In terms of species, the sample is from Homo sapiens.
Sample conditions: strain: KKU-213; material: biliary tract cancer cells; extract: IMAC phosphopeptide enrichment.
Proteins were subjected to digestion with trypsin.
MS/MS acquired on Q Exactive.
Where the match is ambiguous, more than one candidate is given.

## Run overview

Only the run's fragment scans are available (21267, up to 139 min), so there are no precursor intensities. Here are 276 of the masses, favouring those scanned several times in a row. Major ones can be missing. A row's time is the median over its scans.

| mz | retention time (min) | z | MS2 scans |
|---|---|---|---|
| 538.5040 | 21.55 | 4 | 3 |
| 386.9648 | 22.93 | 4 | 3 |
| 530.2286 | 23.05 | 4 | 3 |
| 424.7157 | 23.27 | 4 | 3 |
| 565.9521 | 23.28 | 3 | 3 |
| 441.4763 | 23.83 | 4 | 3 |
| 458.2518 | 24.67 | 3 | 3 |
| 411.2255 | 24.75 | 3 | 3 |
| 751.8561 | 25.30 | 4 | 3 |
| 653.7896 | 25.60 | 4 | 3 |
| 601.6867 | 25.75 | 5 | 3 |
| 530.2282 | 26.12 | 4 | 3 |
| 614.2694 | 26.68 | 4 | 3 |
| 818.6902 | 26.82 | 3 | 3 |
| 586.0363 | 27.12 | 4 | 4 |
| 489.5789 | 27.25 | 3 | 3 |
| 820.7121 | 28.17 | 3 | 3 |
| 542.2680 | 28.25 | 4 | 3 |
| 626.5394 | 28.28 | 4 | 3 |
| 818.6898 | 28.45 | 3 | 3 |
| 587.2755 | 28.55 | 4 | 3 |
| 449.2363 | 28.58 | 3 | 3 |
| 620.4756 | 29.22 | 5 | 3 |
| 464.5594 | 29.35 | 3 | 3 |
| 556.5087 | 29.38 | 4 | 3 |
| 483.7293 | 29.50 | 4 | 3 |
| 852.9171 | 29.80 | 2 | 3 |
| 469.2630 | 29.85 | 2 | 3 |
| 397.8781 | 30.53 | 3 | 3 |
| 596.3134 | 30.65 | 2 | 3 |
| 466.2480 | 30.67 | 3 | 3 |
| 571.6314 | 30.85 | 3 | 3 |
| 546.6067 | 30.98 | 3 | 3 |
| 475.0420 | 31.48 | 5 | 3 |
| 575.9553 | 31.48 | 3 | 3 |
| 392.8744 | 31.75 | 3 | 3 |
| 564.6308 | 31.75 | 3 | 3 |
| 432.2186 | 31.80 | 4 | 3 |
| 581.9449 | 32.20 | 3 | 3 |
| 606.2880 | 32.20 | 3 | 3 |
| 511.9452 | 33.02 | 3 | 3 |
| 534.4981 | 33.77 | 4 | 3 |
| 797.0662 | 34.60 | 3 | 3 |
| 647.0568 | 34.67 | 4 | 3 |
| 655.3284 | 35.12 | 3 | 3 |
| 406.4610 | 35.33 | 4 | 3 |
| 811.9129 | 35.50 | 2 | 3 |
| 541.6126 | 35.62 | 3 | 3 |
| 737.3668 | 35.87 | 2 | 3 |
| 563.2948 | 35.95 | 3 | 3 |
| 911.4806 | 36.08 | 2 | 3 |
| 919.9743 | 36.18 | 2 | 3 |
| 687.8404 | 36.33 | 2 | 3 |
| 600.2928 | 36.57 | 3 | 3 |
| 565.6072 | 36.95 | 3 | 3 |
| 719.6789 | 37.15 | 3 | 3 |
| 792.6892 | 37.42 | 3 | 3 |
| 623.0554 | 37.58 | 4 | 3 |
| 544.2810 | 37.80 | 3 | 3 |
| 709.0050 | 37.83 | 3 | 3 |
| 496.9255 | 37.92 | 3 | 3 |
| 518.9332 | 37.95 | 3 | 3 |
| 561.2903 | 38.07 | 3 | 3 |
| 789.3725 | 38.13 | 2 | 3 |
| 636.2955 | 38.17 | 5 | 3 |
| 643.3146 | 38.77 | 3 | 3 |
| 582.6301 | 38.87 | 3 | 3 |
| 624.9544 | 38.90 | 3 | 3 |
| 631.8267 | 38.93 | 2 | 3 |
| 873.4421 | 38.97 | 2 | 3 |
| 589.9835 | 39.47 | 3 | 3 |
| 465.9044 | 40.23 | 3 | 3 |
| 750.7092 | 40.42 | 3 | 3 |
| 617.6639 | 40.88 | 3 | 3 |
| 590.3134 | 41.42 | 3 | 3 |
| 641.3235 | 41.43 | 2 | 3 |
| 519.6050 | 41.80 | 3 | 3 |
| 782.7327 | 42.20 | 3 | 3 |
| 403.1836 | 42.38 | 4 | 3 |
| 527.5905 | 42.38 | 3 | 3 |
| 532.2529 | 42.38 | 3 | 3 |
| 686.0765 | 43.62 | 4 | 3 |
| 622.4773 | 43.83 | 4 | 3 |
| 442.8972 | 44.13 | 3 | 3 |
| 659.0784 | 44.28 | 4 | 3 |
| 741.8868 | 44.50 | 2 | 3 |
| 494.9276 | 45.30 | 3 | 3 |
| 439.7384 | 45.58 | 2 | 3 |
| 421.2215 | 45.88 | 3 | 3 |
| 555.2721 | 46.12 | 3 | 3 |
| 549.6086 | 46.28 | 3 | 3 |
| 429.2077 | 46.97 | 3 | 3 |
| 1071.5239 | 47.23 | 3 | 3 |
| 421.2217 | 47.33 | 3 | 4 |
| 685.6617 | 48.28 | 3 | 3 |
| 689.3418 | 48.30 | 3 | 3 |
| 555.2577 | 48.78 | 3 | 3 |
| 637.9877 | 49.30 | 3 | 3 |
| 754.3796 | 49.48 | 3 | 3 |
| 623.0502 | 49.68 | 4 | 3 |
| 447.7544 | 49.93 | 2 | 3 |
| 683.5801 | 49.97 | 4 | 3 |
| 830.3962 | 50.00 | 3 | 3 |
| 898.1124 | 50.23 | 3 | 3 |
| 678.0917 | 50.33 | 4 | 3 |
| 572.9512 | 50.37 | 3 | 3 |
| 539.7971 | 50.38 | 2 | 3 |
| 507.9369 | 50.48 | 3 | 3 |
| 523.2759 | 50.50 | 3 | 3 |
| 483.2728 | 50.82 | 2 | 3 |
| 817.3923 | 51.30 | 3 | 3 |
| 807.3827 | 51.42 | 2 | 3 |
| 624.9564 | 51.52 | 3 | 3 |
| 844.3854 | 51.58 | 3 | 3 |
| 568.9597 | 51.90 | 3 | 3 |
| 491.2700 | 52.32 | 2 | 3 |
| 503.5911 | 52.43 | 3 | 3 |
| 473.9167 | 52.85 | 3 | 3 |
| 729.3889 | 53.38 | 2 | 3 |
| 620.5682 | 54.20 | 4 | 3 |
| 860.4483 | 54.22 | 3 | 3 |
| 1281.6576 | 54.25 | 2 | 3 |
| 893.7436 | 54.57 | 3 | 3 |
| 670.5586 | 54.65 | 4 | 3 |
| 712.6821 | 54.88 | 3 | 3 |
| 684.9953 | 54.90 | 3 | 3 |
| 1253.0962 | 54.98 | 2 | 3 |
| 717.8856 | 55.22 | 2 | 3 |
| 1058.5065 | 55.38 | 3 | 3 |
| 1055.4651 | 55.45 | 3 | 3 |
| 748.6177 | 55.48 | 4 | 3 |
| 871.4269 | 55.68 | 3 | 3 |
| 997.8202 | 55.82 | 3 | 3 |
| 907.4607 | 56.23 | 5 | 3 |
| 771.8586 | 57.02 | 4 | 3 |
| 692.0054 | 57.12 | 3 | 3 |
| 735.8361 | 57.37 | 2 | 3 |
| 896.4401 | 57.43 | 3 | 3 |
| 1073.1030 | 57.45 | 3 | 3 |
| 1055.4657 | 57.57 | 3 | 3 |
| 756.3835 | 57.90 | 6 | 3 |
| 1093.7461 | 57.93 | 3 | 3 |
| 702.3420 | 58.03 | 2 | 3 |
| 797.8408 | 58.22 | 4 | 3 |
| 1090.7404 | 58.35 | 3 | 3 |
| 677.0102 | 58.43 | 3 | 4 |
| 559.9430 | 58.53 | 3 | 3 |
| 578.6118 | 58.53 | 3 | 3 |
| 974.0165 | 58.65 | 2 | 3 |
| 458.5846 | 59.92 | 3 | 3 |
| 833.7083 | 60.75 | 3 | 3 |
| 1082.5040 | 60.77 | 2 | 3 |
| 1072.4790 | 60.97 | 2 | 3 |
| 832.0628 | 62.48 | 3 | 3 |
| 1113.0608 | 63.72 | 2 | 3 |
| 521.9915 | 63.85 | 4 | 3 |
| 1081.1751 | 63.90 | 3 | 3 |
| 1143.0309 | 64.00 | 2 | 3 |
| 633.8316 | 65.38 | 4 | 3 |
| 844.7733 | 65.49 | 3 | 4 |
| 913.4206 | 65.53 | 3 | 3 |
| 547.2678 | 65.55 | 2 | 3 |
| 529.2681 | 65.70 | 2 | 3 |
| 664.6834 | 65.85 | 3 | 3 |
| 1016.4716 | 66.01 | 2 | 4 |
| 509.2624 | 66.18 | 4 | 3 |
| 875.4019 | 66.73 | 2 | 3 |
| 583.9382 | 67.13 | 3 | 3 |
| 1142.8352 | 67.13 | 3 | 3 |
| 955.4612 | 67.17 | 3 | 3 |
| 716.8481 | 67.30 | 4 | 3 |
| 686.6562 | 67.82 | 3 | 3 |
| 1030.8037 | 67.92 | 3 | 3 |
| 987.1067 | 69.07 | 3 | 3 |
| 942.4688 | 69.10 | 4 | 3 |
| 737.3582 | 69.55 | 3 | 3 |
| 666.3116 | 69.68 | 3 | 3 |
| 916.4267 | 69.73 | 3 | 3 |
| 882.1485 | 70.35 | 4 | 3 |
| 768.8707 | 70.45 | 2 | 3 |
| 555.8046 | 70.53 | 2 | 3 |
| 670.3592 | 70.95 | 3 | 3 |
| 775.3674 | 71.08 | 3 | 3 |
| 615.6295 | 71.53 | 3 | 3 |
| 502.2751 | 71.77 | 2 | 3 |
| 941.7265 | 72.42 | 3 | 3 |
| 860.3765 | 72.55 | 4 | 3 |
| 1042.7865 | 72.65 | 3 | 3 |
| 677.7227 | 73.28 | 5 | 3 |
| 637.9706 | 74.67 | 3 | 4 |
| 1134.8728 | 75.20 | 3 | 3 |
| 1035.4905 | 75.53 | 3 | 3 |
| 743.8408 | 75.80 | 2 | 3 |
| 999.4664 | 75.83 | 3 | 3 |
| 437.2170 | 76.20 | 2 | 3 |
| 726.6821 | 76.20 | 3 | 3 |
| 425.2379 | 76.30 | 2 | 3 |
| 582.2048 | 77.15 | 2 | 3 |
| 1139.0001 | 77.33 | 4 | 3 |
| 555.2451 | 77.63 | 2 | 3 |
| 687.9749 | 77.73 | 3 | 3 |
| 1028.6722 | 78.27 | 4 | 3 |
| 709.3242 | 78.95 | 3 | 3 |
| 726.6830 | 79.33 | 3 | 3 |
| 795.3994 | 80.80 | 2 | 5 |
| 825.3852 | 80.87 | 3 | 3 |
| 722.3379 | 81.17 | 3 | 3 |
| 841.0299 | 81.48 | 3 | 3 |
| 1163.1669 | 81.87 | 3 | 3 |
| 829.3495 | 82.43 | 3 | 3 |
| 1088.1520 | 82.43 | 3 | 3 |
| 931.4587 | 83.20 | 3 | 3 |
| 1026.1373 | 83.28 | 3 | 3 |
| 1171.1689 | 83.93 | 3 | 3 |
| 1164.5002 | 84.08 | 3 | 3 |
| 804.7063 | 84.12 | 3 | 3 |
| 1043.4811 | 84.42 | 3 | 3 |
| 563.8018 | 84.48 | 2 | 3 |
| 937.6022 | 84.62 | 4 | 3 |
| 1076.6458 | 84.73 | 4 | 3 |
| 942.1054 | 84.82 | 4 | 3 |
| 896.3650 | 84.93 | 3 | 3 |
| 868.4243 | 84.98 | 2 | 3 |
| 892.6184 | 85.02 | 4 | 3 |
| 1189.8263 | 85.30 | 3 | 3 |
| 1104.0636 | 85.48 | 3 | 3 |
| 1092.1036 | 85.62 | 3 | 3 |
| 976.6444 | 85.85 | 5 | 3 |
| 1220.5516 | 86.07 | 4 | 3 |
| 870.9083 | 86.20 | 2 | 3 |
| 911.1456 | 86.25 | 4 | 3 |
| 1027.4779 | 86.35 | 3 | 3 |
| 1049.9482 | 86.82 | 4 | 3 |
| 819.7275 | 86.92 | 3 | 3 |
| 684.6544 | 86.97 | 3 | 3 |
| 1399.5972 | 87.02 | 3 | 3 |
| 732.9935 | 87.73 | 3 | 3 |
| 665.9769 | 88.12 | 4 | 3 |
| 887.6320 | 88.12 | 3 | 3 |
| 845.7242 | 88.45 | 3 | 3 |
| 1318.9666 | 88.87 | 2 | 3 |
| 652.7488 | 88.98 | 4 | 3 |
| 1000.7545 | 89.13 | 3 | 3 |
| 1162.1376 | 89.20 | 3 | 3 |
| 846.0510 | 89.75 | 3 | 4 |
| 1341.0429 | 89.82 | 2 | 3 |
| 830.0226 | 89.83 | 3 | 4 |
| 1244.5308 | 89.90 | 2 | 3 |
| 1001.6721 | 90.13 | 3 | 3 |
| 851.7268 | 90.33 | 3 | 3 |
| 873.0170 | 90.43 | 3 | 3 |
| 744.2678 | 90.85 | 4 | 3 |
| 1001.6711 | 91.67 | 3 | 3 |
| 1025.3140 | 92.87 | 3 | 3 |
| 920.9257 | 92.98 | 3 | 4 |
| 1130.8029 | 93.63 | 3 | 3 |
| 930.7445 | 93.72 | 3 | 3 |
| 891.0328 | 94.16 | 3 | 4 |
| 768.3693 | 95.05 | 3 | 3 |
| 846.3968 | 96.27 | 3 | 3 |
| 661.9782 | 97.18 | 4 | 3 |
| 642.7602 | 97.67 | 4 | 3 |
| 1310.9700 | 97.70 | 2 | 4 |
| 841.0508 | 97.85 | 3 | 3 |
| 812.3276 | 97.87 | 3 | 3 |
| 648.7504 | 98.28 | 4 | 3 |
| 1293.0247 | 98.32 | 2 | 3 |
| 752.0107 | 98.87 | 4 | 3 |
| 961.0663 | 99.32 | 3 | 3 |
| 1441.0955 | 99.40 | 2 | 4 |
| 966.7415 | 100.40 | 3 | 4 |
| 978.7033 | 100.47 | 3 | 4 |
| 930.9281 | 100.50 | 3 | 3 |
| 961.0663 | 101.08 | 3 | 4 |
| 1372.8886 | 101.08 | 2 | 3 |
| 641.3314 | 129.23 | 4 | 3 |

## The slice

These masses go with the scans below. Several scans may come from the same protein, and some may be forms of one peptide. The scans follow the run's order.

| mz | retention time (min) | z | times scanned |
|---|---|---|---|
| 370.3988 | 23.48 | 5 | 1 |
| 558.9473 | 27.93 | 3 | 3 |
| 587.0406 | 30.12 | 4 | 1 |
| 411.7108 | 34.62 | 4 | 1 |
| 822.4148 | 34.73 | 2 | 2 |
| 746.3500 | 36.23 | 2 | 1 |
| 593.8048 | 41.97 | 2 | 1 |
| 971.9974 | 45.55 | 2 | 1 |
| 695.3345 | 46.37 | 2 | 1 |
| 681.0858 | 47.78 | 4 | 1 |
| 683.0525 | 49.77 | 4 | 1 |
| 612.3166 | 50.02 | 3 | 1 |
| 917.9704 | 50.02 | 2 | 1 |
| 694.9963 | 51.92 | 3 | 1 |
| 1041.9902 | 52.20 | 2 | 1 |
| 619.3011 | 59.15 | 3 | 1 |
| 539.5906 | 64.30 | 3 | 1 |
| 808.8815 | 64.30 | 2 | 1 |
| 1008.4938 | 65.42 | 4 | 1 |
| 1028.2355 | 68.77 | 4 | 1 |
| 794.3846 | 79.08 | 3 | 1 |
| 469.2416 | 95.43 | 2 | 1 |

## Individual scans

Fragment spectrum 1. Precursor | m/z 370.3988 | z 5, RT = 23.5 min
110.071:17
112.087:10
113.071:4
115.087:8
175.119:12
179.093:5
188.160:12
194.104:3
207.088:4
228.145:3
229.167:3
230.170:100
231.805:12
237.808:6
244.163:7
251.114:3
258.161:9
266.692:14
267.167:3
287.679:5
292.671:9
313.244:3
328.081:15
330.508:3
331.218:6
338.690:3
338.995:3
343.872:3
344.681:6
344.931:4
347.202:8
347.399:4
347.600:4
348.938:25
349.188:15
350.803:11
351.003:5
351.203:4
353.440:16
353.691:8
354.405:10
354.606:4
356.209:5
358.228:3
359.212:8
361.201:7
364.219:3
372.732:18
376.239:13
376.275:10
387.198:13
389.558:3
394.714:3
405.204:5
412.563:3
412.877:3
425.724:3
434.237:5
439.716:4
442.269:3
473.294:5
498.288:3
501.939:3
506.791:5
Best candidate: [+229.1629]-ERS[+79.9663]HERPDRK[+229.1629] (confidence 0.99)
Annotated peaks:
110.07	immonium H
112.09	immonium R-NH3
230.17	tag ion
258.16	b2++
266.69	y2++
292.67	b3-H3PO4++
331.22	a1
343.87	y6+++
350.80	prec-H3PO4^5
351.00	prec-H3PO4^5 isotope
351.20	prec-H3PO4^5 2nd isotope
359.21	b1
361.20	b4-H3PO4++
364.22	y4-NH3++
372.73	y4++
376.28	y1
389.56	y7+++
425.72	b5-H3PO4++
442.27	y5-NH3++
498.29	b2-NH3
506.79	y6-NH3++

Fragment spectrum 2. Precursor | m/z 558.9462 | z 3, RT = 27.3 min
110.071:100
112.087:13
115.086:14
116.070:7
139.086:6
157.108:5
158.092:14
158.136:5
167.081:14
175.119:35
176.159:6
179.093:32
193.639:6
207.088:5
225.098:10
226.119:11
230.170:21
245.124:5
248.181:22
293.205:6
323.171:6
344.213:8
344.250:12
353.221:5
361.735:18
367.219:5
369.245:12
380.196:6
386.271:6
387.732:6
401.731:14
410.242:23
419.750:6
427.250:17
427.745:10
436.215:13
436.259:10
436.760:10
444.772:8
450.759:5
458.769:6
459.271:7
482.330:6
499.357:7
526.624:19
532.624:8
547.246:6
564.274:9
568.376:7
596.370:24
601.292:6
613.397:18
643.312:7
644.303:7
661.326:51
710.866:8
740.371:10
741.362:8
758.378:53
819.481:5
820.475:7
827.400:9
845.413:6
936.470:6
Best candidate: [+229.1629]-RLNHS[+79.9663]PPQSSSR (confidence 0.99)
Annotated peaks:
110.07	immonium H
112.09	immonium R-NH3
157.11	y1-H2O
158.09	y1-NH3
175.12	y1
193.64	b1++
226.12	int PQ
230.17	tag ion
245.12	y2-NH3
323.17	int PPQ
367.22	b4-NH3++
386.27	b1
410.24	b5-H3PO4++
436.22	y4
458.77	b6-H3PO4++
459.27	b6-H3PO4++ isotope
482.33	b2-NH3
499.36	b2
547.25	y5-NH3
564.27	y5
596.37	b3-NH3
613.40	b3
643.31	y6-H2O
644.30	y6-NH3
661.33	y6
740.37	y7-H2O
758.38	y7
819.48	b5-H3PO4
827.40	y8-H3PO4

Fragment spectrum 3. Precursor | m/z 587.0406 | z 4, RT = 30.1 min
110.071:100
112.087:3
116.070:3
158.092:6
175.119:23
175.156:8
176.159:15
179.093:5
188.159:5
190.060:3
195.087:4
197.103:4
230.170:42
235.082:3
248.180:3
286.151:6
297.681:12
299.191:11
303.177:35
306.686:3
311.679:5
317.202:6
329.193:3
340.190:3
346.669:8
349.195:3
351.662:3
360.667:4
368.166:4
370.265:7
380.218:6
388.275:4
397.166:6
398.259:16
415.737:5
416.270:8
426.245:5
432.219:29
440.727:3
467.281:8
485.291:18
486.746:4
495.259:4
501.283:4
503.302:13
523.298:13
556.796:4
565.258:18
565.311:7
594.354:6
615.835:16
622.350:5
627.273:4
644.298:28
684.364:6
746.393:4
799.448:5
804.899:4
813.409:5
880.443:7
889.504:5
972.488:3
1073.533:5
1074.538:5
Best candidate: [+229.1629]-S[+79.9663]VSHGSNHTQK[+229.1629]PDEQR (confidence 0.55); alternatively [+229.1629]-SVS[+79.9663]HGSNHTQK[+229.1629]PDEQR (confidence 0.40)
Annotated peaks for the leading candidate:
110.07	immonium H
112.09	immonium R-NH3
158.09	y1-NH3
175.12	y1
195.09	int HG
230.17	tag ion
286.15	y2-NH3
303.18	y2
311.68	b4-H3PO4++
340.19	b5-H3PO4++
351.66	b4-H2O++
360.67	b4++
397.17	b1
398.26	b2-H3PO4
432.22	y3
440.73	b7-H3PO4++
485.29	b3-H3PO4
501.28	y6++
556.80	y7-NH3++
565.26	b3-H2O
565.31	y7++
615.84	y8++
622.35	b4-H3PO4
627.27	y5-NH3
644.30	y5
684.36	y9++
804.90	y12-NH3++
813.41	y12++
880.44	b7-H3PO4

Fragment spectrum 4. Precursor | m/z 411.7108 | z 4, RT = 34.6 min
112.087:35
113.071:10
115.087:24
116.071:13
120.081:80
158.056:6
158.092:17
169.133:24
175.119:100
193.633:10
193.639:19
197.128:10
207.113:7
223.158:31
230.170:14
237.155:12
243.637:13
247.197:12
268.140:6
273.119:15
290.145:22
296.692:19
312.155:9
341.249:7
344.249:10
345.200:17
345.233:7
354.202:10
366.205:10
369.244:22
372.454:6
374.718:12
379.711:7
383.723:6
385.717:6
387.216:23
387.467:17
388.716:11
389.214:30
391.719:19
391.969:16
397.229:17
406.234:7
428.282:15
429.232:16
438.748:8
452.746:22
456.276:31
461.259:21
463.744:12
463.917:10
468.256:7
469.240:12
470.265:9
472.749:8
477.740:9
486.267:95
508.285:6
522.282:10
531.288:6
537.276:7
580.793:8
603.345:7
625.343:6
Best candidate: [+229.1629]-RSFS[+79.9663]SQRPVDR (confidence 0.85); alternatively [+229.1629]-RSFSS[+79.9663]QRPVDR (confidence 0.10)
Annotated peaks for the leading candidate:
112.09	immonium R-NH3
120.08	immonium F
158.09	y1-NH3
169.13	int PV-CO
175.12	y1
193.64	b1++
197.13	int PV
230.17	tag ion
237.16	b2++
243.64	y4++
273.12	y2-NH3
290.15	y2
312.16	int PVD
345.20	b4-H3PO4++
385.72	y6++
387.22	prec-H3PO4++++
387.47	prec-H3PO4++++ isotope
388.72	b5-H3PO4++
389.21	y3
429.23	y7++
452.75	b6-H3PO4++
456.28	b2-NH3
463.74	y8-H3PO4++
468.26	y4-H2O
469.24	y4-NH3
486.27	y4
537.28	y9-H3PO4++
580.79	y10-H3PO4++
603.35	b3-NH3
625.34	y5-NH3

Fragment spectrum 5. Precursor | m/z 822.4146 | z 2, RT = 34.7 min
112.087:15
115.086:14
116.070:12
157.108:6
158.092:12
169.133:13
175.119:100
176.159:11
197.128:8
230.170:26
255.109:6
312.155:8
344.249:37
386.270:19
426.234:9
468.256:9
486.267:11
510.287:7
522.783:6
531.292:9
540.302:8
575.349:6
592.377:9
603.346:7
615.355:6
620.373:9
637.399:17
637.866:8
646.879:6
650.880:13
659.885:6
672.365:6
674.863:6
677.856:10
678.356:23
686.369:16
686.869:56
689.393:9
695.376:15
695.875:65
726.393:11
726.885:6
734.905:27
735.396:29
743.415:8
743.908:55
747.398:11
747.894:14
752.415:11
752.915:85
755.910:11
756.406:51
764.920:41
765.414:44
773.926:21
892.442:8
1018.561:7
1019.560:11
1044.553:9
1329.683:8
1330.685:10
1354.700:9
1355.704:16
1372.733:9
Best candidate: [+229.1629]-RSFSS[+79.9663]QRPVDR (confidence 0.65); alternatively [+229.1629]-RSFS[+79.9663]SQRPVDR (confidence 0.30)
Annotated peaks for the leading candidate:
112.09	immonium R-NH3
157.11	y1-H2O
158.09	y1-NH3
175.12	y1
230.17	tag ion
312.16	int PVD
386.27	b1
468.26	y4-H2O
486.27	y4
592.38	a3
603.35	b3-NH3
620.37	b3
677.86	b9++
686.37	b10-H3PO4++
689.39	b4-H2O
752.42	y6-H2O
1354.70	b9

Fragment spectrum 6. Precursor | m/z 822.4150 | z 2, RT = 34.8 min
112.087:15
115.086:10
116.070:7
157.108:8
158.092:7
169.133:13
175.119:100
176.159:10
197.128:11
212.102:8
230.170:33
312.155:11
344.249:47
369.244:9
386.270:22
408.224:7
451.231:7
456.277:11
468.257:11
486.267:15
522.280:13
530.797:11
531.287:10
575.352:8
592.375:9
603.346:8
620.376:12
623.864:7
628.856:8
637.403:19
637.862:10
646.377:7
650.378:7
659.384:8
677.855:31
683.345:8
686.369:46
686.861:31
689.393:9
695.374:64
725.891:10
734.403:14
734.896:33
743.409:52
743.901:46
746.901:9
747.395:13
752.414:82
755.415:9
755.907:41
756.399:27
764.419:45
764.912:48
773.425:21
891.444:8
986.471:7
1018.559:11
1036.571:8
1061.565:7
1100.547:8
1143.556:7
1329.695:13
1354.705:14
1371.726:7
Best candidate: [+229.1629]-RSFSS[+79.9663]QRPVDR (confidence 0.60); alternatively [+229.1629]-RSFS[+79.9663]SQRPVDR (confidence 0.35)
Annotated peaks for the leading candidate:
112.09	immonium R-NH3
157.11	y1-H2O
158.09	y1-NH3
175.12	y1
230.17	tag ion
312.16	int PVD
386.27	b1
456.28	b2-NH3
468.26	y4-H2O
486.27	y4
530.80	b7-H3PO4++
592.38	a3
603.35	b3-NH3
620.38	b3
628.86	b9-H3PO4++
677.86	b9++
686.37	b10-H3PO4++
689.39	b4-H2O
752.41	y6-H2O
773.43	prec-H3PO4++
1354.71	b9
1371.73	b10-H3PO4

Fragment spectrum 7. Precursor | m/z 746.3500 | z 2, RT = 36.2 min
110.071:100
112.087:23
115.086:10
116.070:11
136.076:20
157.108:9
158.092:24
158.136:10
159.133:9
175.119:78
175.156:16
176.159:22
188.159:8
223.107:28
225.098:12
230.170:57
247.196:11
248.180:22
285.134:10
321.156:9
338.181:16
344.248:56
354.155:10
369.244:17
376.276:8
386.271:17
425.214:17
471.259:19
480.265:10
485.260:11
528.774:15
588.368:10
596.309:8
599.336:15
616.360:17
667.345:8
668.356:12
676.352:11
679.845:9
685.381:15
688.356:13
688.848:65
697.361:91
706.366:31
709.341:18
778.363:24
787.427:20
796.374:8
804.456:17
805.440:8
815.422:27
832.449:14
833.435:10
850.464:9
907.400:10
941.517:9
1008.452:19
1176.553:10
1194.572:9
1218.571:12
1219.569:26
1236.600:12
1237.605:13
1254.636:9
Best candidate: [+229.1629]-RTES[+79.9663]FHSYR (confidence 0.90); alternatively [+229.1629]-RTESFHS[+79.9663]YR (confidence 0.05)
Annotated peaks for the leading candidate:
110.07	immonium H
112.09	immonium R-NH3
136.08	immonium Y
157.11	y1-H2O
158.09	y1-NH3
175.12	y1
225.10	int HS
230.17	tag ion
285.13	int FH
321.16	y2-NH3
338.18	y2
386.27	b1
425.21	y3
485.26	b6-H3PO4++
528.77	b7-H3PO4++
588.37	a3
599.34	b3-NH3
616.36	b3
685.38	b4-H3PO4
697.36	prec-H3PO4++
709.34	y5
778.36	y6-H3PO4
832.45	b5-H3PO4
907.40	y7-H3PO4
1008.45	y8-H3PO4

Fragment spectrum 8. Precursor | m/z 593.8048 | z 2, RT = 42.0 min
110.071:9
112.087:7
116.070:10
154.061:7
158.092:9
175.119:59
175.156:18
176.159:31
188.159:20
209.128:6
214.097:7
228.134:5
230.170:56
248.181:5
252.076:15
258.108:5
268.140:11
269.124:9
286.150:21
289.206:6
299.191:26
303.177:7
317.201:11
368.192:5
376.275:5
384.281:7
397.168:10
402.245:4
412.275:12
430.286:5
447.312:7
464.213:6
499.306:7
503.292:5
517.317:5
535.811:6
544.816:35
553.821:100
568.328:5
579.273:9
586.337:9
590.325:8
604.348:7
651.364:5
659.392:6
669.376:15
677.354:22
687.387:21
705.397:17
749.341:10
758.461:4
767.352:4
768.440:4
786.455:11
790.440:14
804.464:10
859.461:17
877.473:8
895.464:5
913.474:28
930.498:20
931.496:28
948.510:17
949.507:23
Best candidate: [+229.1629]-S[+79.9663]ISSTVQR (confidence 0.99)
Annotated peaks:
112.09	immonium R-NH3
158.09	y1-NH3
175.12	y1
230.17	tag ion
286.15	y2-NH3
303.18	y2
397.17	b1
402.25	y3
412.28	b2-H3PO4
499.31	b3-H3PO4
503.29	y4
544.82	prec-H3PO4++
579.27	b3-H2O
586.34	b4-H3PO4
590.33	y5
677.35	y6
687.39	b5-H3PO4
767.35	b5-H2O
786.46	b6-H3PO4
790.44	y7

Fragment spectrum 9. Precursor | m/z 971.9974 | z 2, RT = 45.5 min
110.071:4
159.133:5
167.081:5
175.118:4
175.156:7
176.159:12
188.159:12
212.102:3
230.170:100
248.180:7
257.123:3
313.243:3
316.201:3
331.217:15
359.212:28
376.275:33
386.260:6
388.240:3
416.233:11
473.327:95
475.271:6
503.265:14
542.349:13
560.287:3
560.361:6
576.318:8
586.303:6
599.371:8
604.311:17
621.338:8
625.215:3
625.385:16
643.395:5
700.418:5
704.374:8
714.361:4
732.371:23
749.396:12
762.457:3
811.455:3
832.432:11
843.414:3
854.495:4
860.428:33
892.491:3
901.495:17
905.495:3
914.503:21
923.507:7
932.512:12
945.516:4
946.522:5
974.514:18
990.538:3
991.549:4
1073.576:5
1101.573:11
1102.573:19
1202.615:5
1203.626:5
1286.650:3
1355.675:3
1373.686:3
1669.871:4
Best candidate: [+229.1629]-EGSTQQLQTTS[+79.9663]PK[+229.1629] (confidence 0.60); alternatively [+229.1629]-EGSTQQLQTT[+79.9663]SPK[+229.1629] (confidence 0.35)
Annotated peaks for the leading candidate:
230.17	tag ion
257.12	int QQ
331.22	a1
359.21	b1
376.28	y1
388.24	a2
416.23	b2
473.33	y2
475.27	a3
503.27	b3
542.35	y3-H3PO4
576.32	a4
586.30	b4-H2O
604.31	b4
643.40	y4-H3PO4
704.37	a5
714.36	b5-H2O
732.37	b5
832.43	a6
860.43	b6
1073.58	a8
1101.57	b8
1202.62	b9
1203.63	b9 isotope
1286.65	b10-NH3

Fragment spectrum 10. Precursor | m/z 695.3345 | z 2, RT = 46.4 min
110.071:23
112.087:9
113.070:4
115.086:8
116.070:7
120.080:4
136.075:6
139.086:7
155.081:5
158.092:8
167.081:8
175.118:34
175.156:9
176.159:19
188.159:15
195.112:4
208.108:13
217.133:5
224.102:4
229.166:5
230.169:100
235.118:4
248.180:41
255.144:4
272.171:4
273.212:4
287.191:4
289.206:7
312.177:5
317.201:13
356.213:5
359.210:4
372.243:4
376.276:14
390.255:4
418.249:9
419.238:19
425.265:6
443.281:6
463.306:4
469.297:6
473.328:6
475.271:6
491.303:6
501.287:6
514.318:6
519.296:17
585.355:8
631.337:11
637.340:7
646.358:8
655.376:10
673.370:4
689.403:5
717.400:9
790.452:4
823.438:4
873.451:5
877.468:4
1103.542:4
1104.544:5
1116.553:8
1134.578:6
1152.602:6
Best candidate: [+229.1629]-STTPTSS[+79.9663]PFR (confidence 0.85); alternatively [+229.1629]-STTPTS[+79.9663]SPFR (confidence 0.10)
Annotated peaks for the leading candidate:
112.09	immonium R-NH3
120.08	immonium F
158.09	y1-NH3
175.12	y1
230.17	tag ion
289.21	a1
317.20	b1
390.26	a2
418.25	b2
419.24	y3
491.30	a3
501.29	b3-H2O
519.30	b3
689.40	a5
717.40	b5
873.45	b7-H3PO4

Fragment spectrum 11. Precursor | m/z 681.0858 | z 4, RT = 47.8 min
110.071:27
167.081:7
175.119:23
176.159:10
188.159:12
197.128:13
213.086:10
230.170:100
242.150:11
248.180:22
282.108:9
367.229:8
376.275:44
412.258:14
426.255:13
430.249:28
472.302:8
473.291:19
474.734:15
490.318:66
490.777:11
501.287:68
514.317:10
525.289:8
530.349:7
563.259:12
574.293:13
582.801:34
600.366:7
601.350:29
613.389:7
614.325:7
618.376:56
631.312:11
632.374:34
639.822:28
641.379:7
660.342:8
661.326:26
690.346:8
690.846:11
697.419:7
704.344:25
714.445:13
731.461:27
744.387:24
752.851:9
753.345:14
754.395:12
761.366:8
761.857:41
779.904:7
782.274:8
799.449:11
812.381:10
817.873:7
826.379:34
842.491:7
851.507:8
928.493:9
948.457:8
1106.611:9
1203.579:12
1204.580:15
Best candidate: [+229.1629]-AEAPSS[+79.9663]PDVAPAGK[+229.1629]EDSPSASGR (confidence 0.70); alternatively [+229.1629]-AEAPS[+79.9663]SPDVAPAGK[+229.1629]EDSPSASGR (confidence 0.20)
Annotated peaks for the leading candidate:
175.12	y1
230.17	tag ion
430.25	b2
473.29	a3
501.29	b3
574.29	y6
660.34	y11++
661.33	y7
744.39	y13++
754.40	b6-H3PO4
779.90	y14++
Probable second peptide in the scan: [+229.1629]-RVTQHES[+79.9663]DNENEIQIQNK[+229.1629], charge 4, m/z 680.84; its peaks: y1 376.28, y2 490.32, y3 618.38, b4 714.45, y4 731.46, b5 851.51

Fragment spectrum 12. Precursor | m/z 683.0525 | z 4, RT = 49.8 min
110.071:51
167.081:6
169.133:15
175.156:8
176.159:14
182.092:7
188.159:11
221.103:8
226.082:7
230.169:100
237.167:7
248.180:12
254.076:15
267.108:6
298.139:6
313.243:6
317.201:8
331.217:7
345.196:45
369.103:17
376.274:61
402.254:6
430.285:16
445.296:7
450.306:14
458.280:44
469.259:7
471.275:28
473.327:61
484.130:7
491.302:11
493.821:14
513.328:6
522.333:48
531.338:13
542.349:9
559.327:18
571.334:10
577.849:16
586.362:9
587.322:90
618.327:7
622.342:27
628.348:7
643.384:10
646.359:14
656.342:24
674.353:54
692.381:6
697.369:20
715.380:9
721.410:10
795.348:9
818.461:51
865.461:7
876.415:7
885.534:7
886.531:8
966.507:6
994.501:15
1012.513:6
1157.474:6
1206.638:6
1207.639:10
Best candidate: [+229.1629]-DLESC[+57.0215]S[+79.9663]DDDNQGSK[+229.1629]S[+79.9663]PK[+229.1629] (confidence 0.95)
Annotated peaks:
230.17	tag ion
237.17	y2++
317.20	a1
345.20	b1
376.27	y1
430.29	a2
445.30	int SK[+229.1629]
450.31	y4-H3PO4++
458.28	b2
473.33	y2
493.82	y5-H3PO4++
522.33	y6-H3PO4++
542.35	y3-H3PO4
559.33	a3
586.36	y7-H3PO4++
587.32	b3
643.38	y8-H3PO4++
646.36	a4
656.34	b4-H2O
674.35	b4

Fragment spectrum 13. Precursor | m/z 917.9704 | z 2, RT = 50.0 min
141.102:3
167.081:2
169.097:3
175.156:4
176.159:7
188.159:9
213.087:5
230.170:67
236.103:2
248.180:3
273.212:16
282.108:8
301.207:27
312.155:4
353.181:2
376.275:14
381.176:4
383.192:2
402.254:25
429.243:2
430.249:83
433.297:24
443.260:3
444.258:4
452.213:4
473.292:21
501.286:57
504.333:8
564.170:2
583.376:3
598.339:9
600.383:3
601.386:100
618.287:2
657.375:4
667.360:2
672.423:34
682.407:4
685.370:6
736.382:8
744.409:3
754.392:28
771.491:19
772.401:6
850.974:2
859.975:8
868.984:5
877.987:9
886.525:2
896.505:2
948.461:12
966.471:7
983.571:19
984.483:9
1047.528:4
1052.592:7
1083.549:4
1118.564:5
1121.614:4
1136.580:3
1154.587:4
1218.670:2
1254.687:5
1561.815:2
Best candidate: [+229.1629]-AEAPSS[+79.9663]PDVAPAGK[+229.1629] (confidence 0.99)
Annotated peaks:
141.10	int AP-CO
169.10	int AP
213.09	int PD
230.17	tag ion
273.21	a1
301.21	b1
312.16	int PDV
376.28	y1
383.19	int PDVA
402.25	a2
430.25	b2
433.30	y2
473.29	a3
501.29	b3
504.33	y3
564.17	int PSS[+79.9663]PD
583.38	y4-H2O
598.34	b4
601.39	y4
657.38	a5
667.36	b5-H2O
672.42	y5
685.37	b5
754.39	b6-H3PO4
771.49	y6
868.98	prec-H3PO4++
886.53	y7
966.47	b8-H3PO4
983.57	y8
1052.59	y9-H3PO4
1136.58	b10-H3PO4

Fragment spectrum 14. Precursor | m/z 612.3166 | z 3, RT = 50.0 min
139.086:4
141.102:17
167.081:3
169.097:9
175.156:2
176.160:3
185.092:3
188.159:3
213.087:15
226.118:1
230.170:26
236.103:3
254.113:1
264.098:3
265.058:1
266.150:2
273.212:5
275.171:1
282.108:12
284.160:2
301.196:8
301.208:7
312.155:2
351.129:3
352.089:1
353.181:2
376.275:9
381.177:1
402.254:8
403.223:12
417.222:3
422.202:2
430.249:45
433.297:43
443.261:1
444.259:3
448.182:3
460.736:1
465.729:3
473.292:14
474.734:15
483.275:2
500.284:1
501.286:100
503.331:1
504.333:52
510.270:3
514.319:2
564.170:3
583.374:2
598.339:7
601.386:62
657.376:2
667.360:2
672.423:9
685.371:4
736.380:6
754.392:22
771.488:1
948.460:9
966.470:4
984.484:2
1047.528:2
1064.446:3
The same neutral mass as scan 13, at another charge and at about the same time. The peaks in common include scan 13's b4, b5, y1, y2, y3, y4, y5 and y6.
Best candidate: [+229.1629]-AEAPSS[+79.9663]PDVAPAGK[+229.1629] (confidence 0.98)
Annotated peaks:
141.10	int AP-CO
167.08	int PS-H2O
169.10	int AP
185.09	int PS
213.09	int PD
226.12	int PAG
230.17	tag ion
265.06	int S[+79.9663]P
273.21	a1
301.20	y4++
301.21	b1
312.16	int PDV
352.09	int PSS[+79.9663]
376.28	y1
402.25	a2
430.25	b2
433.30	y2
473.29	a3
483.28	b3-H2O
501.29	b3
504.33	y3
564.17	int PSS[+79.9663]PD
583.37	y4-H2O
598.34	b4
601.39	y4
657.38	a5
667.36	b5-H2O
672.42	y5
685.37	b5
754.39	b6-H3PO4
771.49	y6
966.47	b8-H3PO4
1064.45	b8

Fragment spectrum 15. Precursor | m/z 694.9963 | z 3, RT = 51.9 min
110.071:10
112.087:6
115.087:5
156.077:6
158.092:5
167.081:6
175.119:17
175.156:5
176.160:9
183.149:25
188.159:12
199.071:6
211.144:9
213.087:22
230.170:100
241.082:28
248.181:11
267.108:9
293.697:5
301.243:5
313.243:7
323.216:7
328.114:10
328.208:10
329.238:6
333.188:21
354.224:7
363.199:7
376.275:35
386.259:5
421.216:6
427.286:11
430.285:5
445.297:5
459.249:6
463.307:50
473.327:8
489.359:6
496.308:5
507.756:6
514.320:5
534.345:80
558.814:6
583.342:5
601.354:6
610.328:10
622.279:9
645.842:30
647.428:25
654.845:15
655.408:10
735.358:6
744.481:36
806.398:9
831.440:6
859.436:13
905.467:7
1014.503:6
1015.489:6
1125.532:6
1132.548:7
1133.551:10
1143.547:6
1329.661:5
Best candidate: [+42.0106]-S[+79.9663]ESSSK[+229.1629]SS[+79.9663]QPLASK[+229.1629] (confidence 0.25); alternatively [+42.0106]-S[+79.9663]ESSSK[+229.1629]S[+79.9663]SQPLASK[+229.1629] (confidence 0.15); alternatively [+42.0106]-SES[+79.9663]SSK[+229.1629]SS[+79.9663]QPLASK[+229.1629] (confidence 0.10); alternatively [+42.0106]-SES[+79.9663]SSK[+229.1629]S[+79.9663]SQPLASK[+229.1629] (confidence 0.10)
Annotated peaks for the leading candidate:
230.17	tag ion
241.08	b2-H3PO4
328.11	b3-H3PO4
376.28	y1
445.30	y2-H2O
463.31	y2
534.35	y3
647.43	y4
744.48	y5
859.44	b6-H3PO4

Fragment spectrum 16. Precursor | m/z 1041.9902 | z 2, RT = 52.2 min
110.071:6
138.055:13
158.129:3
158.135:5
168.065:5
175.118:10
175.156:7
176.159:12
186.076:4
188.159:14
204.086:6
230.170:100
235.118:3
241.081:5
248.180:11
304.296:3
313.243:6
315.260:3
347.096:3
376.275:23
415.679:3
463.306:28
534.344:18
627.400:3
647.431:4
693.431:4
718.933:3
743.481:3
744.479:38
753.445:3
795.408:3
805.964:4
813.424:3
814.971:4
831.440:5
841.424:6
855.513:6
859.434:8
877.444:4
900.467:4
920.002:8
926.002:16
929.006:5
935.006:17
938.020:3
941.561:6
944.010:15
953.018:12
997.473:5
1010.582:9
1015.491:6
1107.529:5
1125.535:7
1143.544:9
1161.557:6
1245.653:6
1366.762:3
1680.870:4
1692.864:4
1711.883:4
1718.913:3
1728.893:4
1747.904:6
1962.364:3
Best candidate: [+42.0106]-S[+79.9663]ESSSK[+229.1629]SS[+79.9663]QPLASK[+229.1629] (confidence 0.40); alternatively [+42.0106]-SESSSK[+229.1629]S[+79.9663]S[+79.9663]QPLASK[+229.1629] (confidence 0.20); alternatively [+42.0106]-S[+79.9663]ESSSK[+229.1629]S[+79.9663]SQPLASK[+229.1629] (confidence 0.15); alternatively [+42.0106]-SESS[+79.9663]SK[+229.1629]SS[+79.9663]QPLASK[+229.1629] (confidence 0.05)
Annotated peaks for the leading candidate:
230.17	tag ion
241.08	b2-H3PO4
376.28	y1
463.31	y2
534.34	y3
647.43	y4
693.43	y9-H3PO4++
744.48	y5
855.51	y6-NH3
859.43	b6-H3PO4
941.56	y7-H3PO4

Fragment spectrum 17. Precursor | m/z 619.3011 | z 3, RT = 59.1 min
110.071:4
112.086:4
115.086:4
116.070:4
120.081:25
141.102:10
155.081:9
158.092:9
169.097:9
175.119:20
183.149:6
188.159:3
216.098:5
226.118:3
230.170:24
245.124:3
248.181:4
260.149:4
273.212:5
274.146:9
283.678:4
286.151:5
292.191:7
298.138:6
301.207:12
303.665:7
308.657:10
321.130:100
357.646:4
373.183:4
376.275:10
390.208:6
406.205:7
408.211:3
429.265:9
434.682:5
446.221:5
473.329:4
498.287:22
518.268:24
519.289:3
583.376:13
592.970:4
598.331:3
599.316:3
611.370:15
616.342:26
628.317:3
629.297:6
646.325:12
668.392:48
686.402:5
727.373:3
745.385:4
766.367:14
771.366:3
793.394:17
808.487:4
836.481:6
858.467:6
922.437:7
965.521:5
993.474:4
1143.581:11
Best candidate: [+229.1629]-AQS[+79.9663]LGPAEFQGASQR (confidence 0.99)
Annotated peaks:
112.09	immonium R-NH3
120.08	immonium F
141.10	int PA-CO
155.08	int GP
158.09	y1-NH3
169.10	int PA
175.12	y1
216.10	int SQ
226.12	int GPA
230.17	tag ion
273.21	a1
286.15	y2-NH3
298.14	int PAE
301.21	b1
373.18	y3-NH3
390.21	y3
429.27	b2
498.29	b3-H3PO4
518.27	y5
611.37	b4-H3PO4
628.32	y6-H2O
629.30	y6-NH3
646.33	y6
668.39	b5-H3PO4
766.37	b5
793.39	y7
836.48	b7-H3PO4
922.44	y8
965.52	b8-H3PO4
993.47	y9

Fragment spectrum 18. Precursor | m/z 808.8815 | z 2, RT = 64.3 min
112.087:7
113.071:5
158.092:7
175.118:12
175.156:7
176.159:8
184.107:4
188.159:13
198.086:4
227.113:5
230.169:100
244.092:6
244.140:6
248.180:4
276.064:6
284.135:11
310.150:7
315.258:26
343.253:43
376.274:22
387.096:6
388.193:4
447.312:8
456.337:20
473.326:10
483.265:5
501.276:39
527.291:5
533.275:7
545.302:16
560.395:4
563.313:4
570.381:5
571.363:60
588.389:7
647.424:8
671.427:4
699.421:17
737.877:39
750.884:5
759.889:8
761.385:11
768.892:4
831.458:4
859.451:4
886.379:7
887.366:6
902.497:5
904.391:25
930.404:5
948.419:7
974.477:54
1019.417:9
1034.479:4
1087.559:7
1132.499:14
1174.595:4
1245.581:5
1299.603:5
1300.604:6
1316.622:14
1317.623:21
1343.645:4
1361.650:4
Best candidate: [+229.1629]-LLDQC[+57.0215]DLSTS[+79.9663]R (confidence 0.85); alternatively [+229.1629]-LLDQC[+57.0215]DLST[+79.9663]SR (confidence 0.10)
Annotated peaks for the leading candidate:
112.09	immonium R-NH3
158.09	y1-NH3
175.12	y1
230.17	tag ion
244.14	y2-H3PO4
315.26	a1
343.25	b1
456.34	b2
545.30	y5-H3PO4
571.36	b3
671.43	a4
699.42	b4
759.89	prec-H3PO4++
831.46	a5
859.45	b5
948.42	y8-H3PO4
974.48	b6
1087.56	b7
1174.60	b8

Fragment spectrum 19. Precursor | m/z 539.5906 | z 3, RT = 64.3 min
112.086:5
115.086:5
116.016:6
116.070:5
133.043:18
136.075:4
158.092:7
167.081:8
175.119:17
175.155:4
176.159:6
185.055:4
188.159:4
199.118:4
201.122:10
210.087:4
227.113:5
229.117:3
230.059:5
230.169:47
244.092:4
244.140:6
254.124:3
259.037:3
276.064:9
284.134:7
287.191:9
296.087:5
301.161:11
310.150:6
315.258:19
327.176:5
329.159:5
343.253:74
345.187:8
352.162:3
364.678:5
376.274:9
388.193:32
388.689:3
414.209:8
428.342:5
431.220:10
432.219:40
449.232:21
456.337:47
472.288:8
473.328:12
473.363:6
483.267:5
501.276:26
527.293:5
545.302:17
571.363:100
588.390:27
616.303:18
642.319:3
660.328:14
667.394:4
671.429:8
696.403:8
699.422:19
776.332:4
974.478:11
Same neutral mass as scan 18, in a different charge state and at about the same time. Shared peaks include scan 18's b1, b2, b3, b4, b6 and y1.
Best candidate: [+229.1629]-LLDQC[+57.0215]DLSTS[+79.9663]R (confidence 0.90); alternatively [+229.1629]-LLDQC[+57.0215]DLST[+79.9663]SR (confidence 0.05)
Annotated peaks for the leading candidate:
112.09	immonium R-NH3
133.04	immonium C(cam)
158.09	y1-NH3
175.12	y1
201.12	int LS
229.12	int LD
230.17	tag ion
244.09	int DQ
244.14	y2-H3PO4
276.06	int C[+57.0215]D
315.26	a1
343.25	b1
345.19	y3-H3PO4
428.34	a2
432.22	y4-H3PO4
456.34	b2
545.30	y5-H3PO4
571.36	b3
660.33	y6-H3PO4
671.43	a4
699.42	b4
974.48	b6

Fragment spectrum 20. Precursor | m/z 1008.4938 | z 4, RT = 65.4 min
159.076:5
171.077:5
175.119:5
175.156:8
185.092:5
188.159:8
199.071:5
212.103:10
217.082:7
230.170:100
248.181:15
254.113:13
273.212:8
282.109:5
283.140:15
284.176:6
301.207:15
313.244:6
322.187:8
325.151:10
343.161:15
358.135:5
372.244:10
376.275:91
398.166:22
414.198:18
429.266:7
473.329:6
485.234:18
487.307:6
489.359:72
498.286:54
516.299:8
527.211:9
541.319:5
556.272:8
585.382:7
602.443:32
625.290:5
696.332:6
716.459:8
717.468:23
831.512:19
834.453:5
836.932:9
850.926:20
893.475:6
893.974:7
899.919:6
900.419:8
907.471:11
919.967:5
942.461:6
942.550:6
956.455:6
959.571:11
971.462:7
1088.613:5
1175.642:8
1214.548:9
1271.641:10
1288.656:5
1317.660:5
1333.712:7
Best candidate: [+229.1629]-AAGS[+79.9663]PSSSDQDEK[+229.1629]LPGQDESTAGTSEQNDILK[+229.1629] with an M+1 precursor (confidence 0.35); alternatively [+229.1629]-AAGSPS[+79.9663]SSDQDEK[+229.1629]LPGQDESTAGTSEQNDILK[+229.1629] with an M+1 precursor (confidence 0.30); alternatively [+229.1629]-AAGSPSS[+79.9663]SDQDEK[+229.1629]LPGQDESTAGTSEQNDILK[+229.1629] with an M+1 precursor (confidence 0.15); alternatively [+229.1629]-AAGSPSSS[+79.9663]DQDEK[+229.1629]LPGQDESTAGTSEQNDILK[+229.1629] with an M+1 precursor (confidence 0.10)
Annotated peaks for the leading candidate:
159.08	int GT
185.09	int PS
199.07	int ES-H2O
217.08	int ES
230.17	tag ion
273.21	a1
283.14	int PGQ
301.21	b1
343.16	int NDI
358.14	int QND
372.24	b2
376.28	y1
398.17	int PGQD
429.27	b3
487.31	int EK[+229.1629]
489.36	y2
498.29	b4-H3PO4
527.21	int PGQDE
602.44	y3
717.47	y4
831.51	y5
850.93	b13-H3PO4++
899.92	b13++
900.42	b13++ isotope
907.47	b14-H3PO4++
942.55	y6-NH3
956.46	b14++
959.57	y6
971.46	b9-H3PO4
1088.61	y7
1175.64	y8
1214.55	b11-H3PO4
1333.71	y10

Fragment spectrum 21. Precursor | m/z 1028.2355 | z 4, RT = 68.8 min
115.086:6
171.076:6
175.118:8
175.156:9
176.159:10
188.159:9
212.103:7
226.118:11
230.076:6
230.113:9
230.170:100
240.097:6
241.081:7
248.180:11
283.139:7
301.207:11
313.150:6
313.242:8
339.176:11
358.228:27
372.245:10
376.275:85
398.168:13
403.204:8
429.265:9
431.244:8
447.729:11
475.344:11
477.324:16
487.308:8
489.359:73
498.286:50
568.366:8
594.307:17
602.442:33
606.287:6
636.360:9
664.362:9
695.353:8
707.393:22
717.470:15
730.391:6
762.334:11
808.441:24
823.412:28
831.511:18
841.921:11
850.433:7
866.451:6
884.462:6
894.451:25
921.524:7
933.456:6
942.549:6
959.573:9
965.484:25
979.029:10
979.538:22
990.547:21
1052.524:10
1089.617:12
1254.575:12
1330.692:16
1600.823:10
Best candidate: [+229.1629]-AAGS[+79.9663]PS[+79.9663]SSDQDEK[+229.1629]LPGQDESTAGTSEQNDILK[+229.1629] (confidence 0.25); alternatively [+229.1629]-AAGS[+79.9663]PSSS[+79.9663]DQDEK[+229.1629]LPGQDESTAGTSEQNDILK[+229.1629] (confidence 0.15); alternatively [+229.1629]-AAGS[+79.9663]PSS[+79.9663]SDQDEK[+229.1629]LPGQDESTAGTSEQNDILK[+229.1629] (confidence 0.10); alternatively [+229.1629]-AAGS[+79.9663]PSSSDQDEK[+229.1629]LPGQDES[+79.9663]TAGTSEQNDILK[+229.1629] (confidence 0.10)
Annotated peaks for the leading candidate:
212.10	int TAG-H2O
230.11	int TAG
230.17	tag ion
283.14	int PGQ
301.21	b1
372.25	b2
376.28	y1
398.17	int PGQD
429.27	b3
489.36	y2
498.29	b4-H3PO4
602.44	y3
717.47	y4
730.39	int QDEK[+229.1629]
762.33	b6-H3PO4
831.51	y5
942.55	y6-NH3
959.57	y6

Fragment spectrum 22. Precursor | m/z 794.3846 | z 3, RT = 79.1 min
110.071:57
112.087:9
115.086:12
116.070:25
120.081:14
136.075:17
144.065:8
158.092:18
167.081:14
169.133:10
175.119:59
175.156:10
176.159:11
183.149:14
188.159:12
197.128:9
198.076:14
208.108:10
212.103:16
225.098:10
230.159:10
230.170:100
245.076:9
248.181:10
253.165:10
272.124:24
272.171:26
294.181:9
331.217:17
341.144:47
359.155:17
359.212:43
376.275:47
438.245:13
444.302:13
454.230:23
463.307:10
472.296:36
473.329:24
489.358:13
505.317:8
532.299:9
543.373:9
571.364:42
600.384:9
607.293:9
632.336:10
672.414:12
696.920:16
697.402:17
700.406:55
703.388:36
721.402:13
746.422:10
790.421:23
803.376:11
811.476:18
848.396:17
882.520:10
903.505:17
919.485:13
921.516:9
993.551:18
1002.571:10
Best candidate: no reliable match

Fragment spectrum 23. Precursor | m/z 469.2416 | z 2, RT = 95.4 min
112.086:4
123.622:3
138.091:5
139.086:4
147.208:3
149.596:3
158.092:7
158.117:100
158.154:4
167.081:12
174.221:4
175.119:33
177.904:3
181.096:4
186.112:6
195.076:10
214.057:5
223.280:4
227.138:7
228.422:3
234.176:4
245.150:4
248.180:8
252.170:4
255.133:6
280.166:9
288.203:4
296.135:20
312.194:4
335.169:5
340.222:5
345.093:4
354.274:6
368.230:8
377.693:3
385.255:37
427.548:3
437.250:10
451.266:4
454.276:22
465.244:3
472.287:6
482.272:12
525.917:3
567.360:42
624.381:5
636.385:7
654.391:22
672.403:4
Best candidate: no reliable match

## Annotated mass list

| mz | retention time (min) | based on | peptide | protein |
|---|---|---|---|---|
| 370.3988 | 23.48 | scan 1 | [+229.1629]-ERS[+79.9663]HERPDRK[+229.1629] | PHRF1 |
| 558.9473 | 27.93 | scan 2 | [+229.1629]-RLNHS[+79.9663]PPQSSSR | RBM26 |
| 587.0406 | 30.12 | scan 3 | [+229.1629]-S[+79.9663]VSHGSNHTQK[+229.1629]PDEQR (site uncertain) | PRRC2C |
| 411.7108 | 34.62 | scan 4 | [+229.1629]-RSFS[+79.9663]SQRPVDR (site uncertain) | PRRC2C |
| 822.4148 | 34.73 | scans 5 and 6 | [+229.1629]-RSFSS[+79.9663]QRPVDR (site uncertain) | PRRC2C |
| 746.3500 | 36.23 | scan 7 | [+229.1629]-RTES[+79.9663]FHSYR (site uncertain) | KCTD3 |
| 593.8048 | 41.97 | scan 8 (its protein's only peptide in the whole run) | [+229.1629]-S[+79.9663]ISSTVQR | RHBDF2 (rests on one peptide) |
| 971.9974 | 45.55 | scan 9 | [+229.1629]-EGSTQQLQTTS[+79.9663]PK[+229.1629] (site uncertain) | RBM26 |
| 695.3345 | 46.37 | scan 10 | [+229.1629]-STTPTSS[+79.9663]PFR (site uncertain) | PRRC2C |
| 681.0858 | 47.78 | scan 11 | [+229.1629]-AEAPSS[+79.9663]PDVAPAGK[+229.1629]EDSPSASGR (site uncertain) | PHRF1 |
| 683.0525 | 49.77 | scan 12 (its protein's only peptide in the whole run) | [+229.1629]-DLESC[+57.0215]S[+79.9663]DDDNQGSK[+229.1629]S[+79.9663]PK[+229.1629] | GPATCH4 (rests on one peptide) |
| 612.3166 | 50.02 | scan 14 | [+229.1629]-AEAPSS[+79.9663]PDVAPAGK[+229.1629] | PHRF1 |
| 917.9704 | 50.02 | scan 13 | [+229.1629]-AEAPSS[+79.9663]PDVAPAGK[+229.1629] | PHRF1 |
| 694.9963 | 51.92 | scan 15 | [+42.0106]-S[+79.9663]ESSSK[+229.1629]SS[+79.9663]QPLASK[+229.1629] (only a guess) | HMGA1, if the peptide is right |
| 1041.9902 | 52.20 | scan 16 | [+42.0106]-S[+79.9663]ESSSK[+229.1629]SS[+79.9663]QPLASK[+229.1629] (only a guess) | HMGA1, if the peptide is right |
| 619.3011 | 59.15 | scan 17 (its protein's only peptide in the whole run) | [+229.1629]-AQS[+79.9663]LGPAEFQGASQR | PAK6 (rests on one peptide) |
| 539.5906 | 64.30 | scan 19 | [+229.1629]-LLDQC[+57.0215]DLSTS[+79.9663]R (site uncertain) | KCTD3 |
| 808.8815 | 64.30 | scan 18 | [+229.1629]-LLDQC[+57.0215]DLSTS[+79.9663]R (site uncertain) | KCTD3 |
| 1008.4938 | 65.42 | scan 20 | [+229.1629]-AAGS[+79.9663]PSSSDQDEK[+229.1629]LPGQDESTAGTSEQNDILK[+229.1629] with an M+1 precursor (site uncertain) | PRRC2C |
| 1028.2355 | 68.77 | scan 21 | [+229.1629]-AAGS[+79.9663]PS[+79.9663]SSDQDEK[+229.1629]LPGQDESTAGTSEQNDILK[+229.1629] (only a guess) | PRRC2C, if the peptide is right |
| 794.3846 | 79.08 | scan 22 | not assigned | - |
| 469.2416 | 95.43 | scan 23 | not assigned | - |

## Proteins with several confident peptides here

- Scans 1, 11, 13 and 14: 3 peptides of PHD and RING finger domain-containing protein 1 (PHRF1, Q9P1Y6). These scans cover residues 1140-1149 and 1355-1377 of its 1649 residues.
- Scans 2 and 9: 2 peptides of RNA-binding protein 26 (RBM26, Q5T8P6). These scans cover residues 123-134 and 606-618 of its 1007 residues.
- Scans 3, 4, 5, 6, 10 and 20: 4 peptides of Protein PRRC2C (PRRC2C, Q9Y520). These scans cover residues 184-215, 924-939, 1541-1551 and 2680-2689 of its 2896 residues. Scan 21 may belong here too.
- Scans 7, 18 and 19: 2 peptides of BTB/POZ domain-containing protein KCTD3 (KCTD3, Q9Y597). These scans cover residues 595-605 and 661-669 of its 815 residues.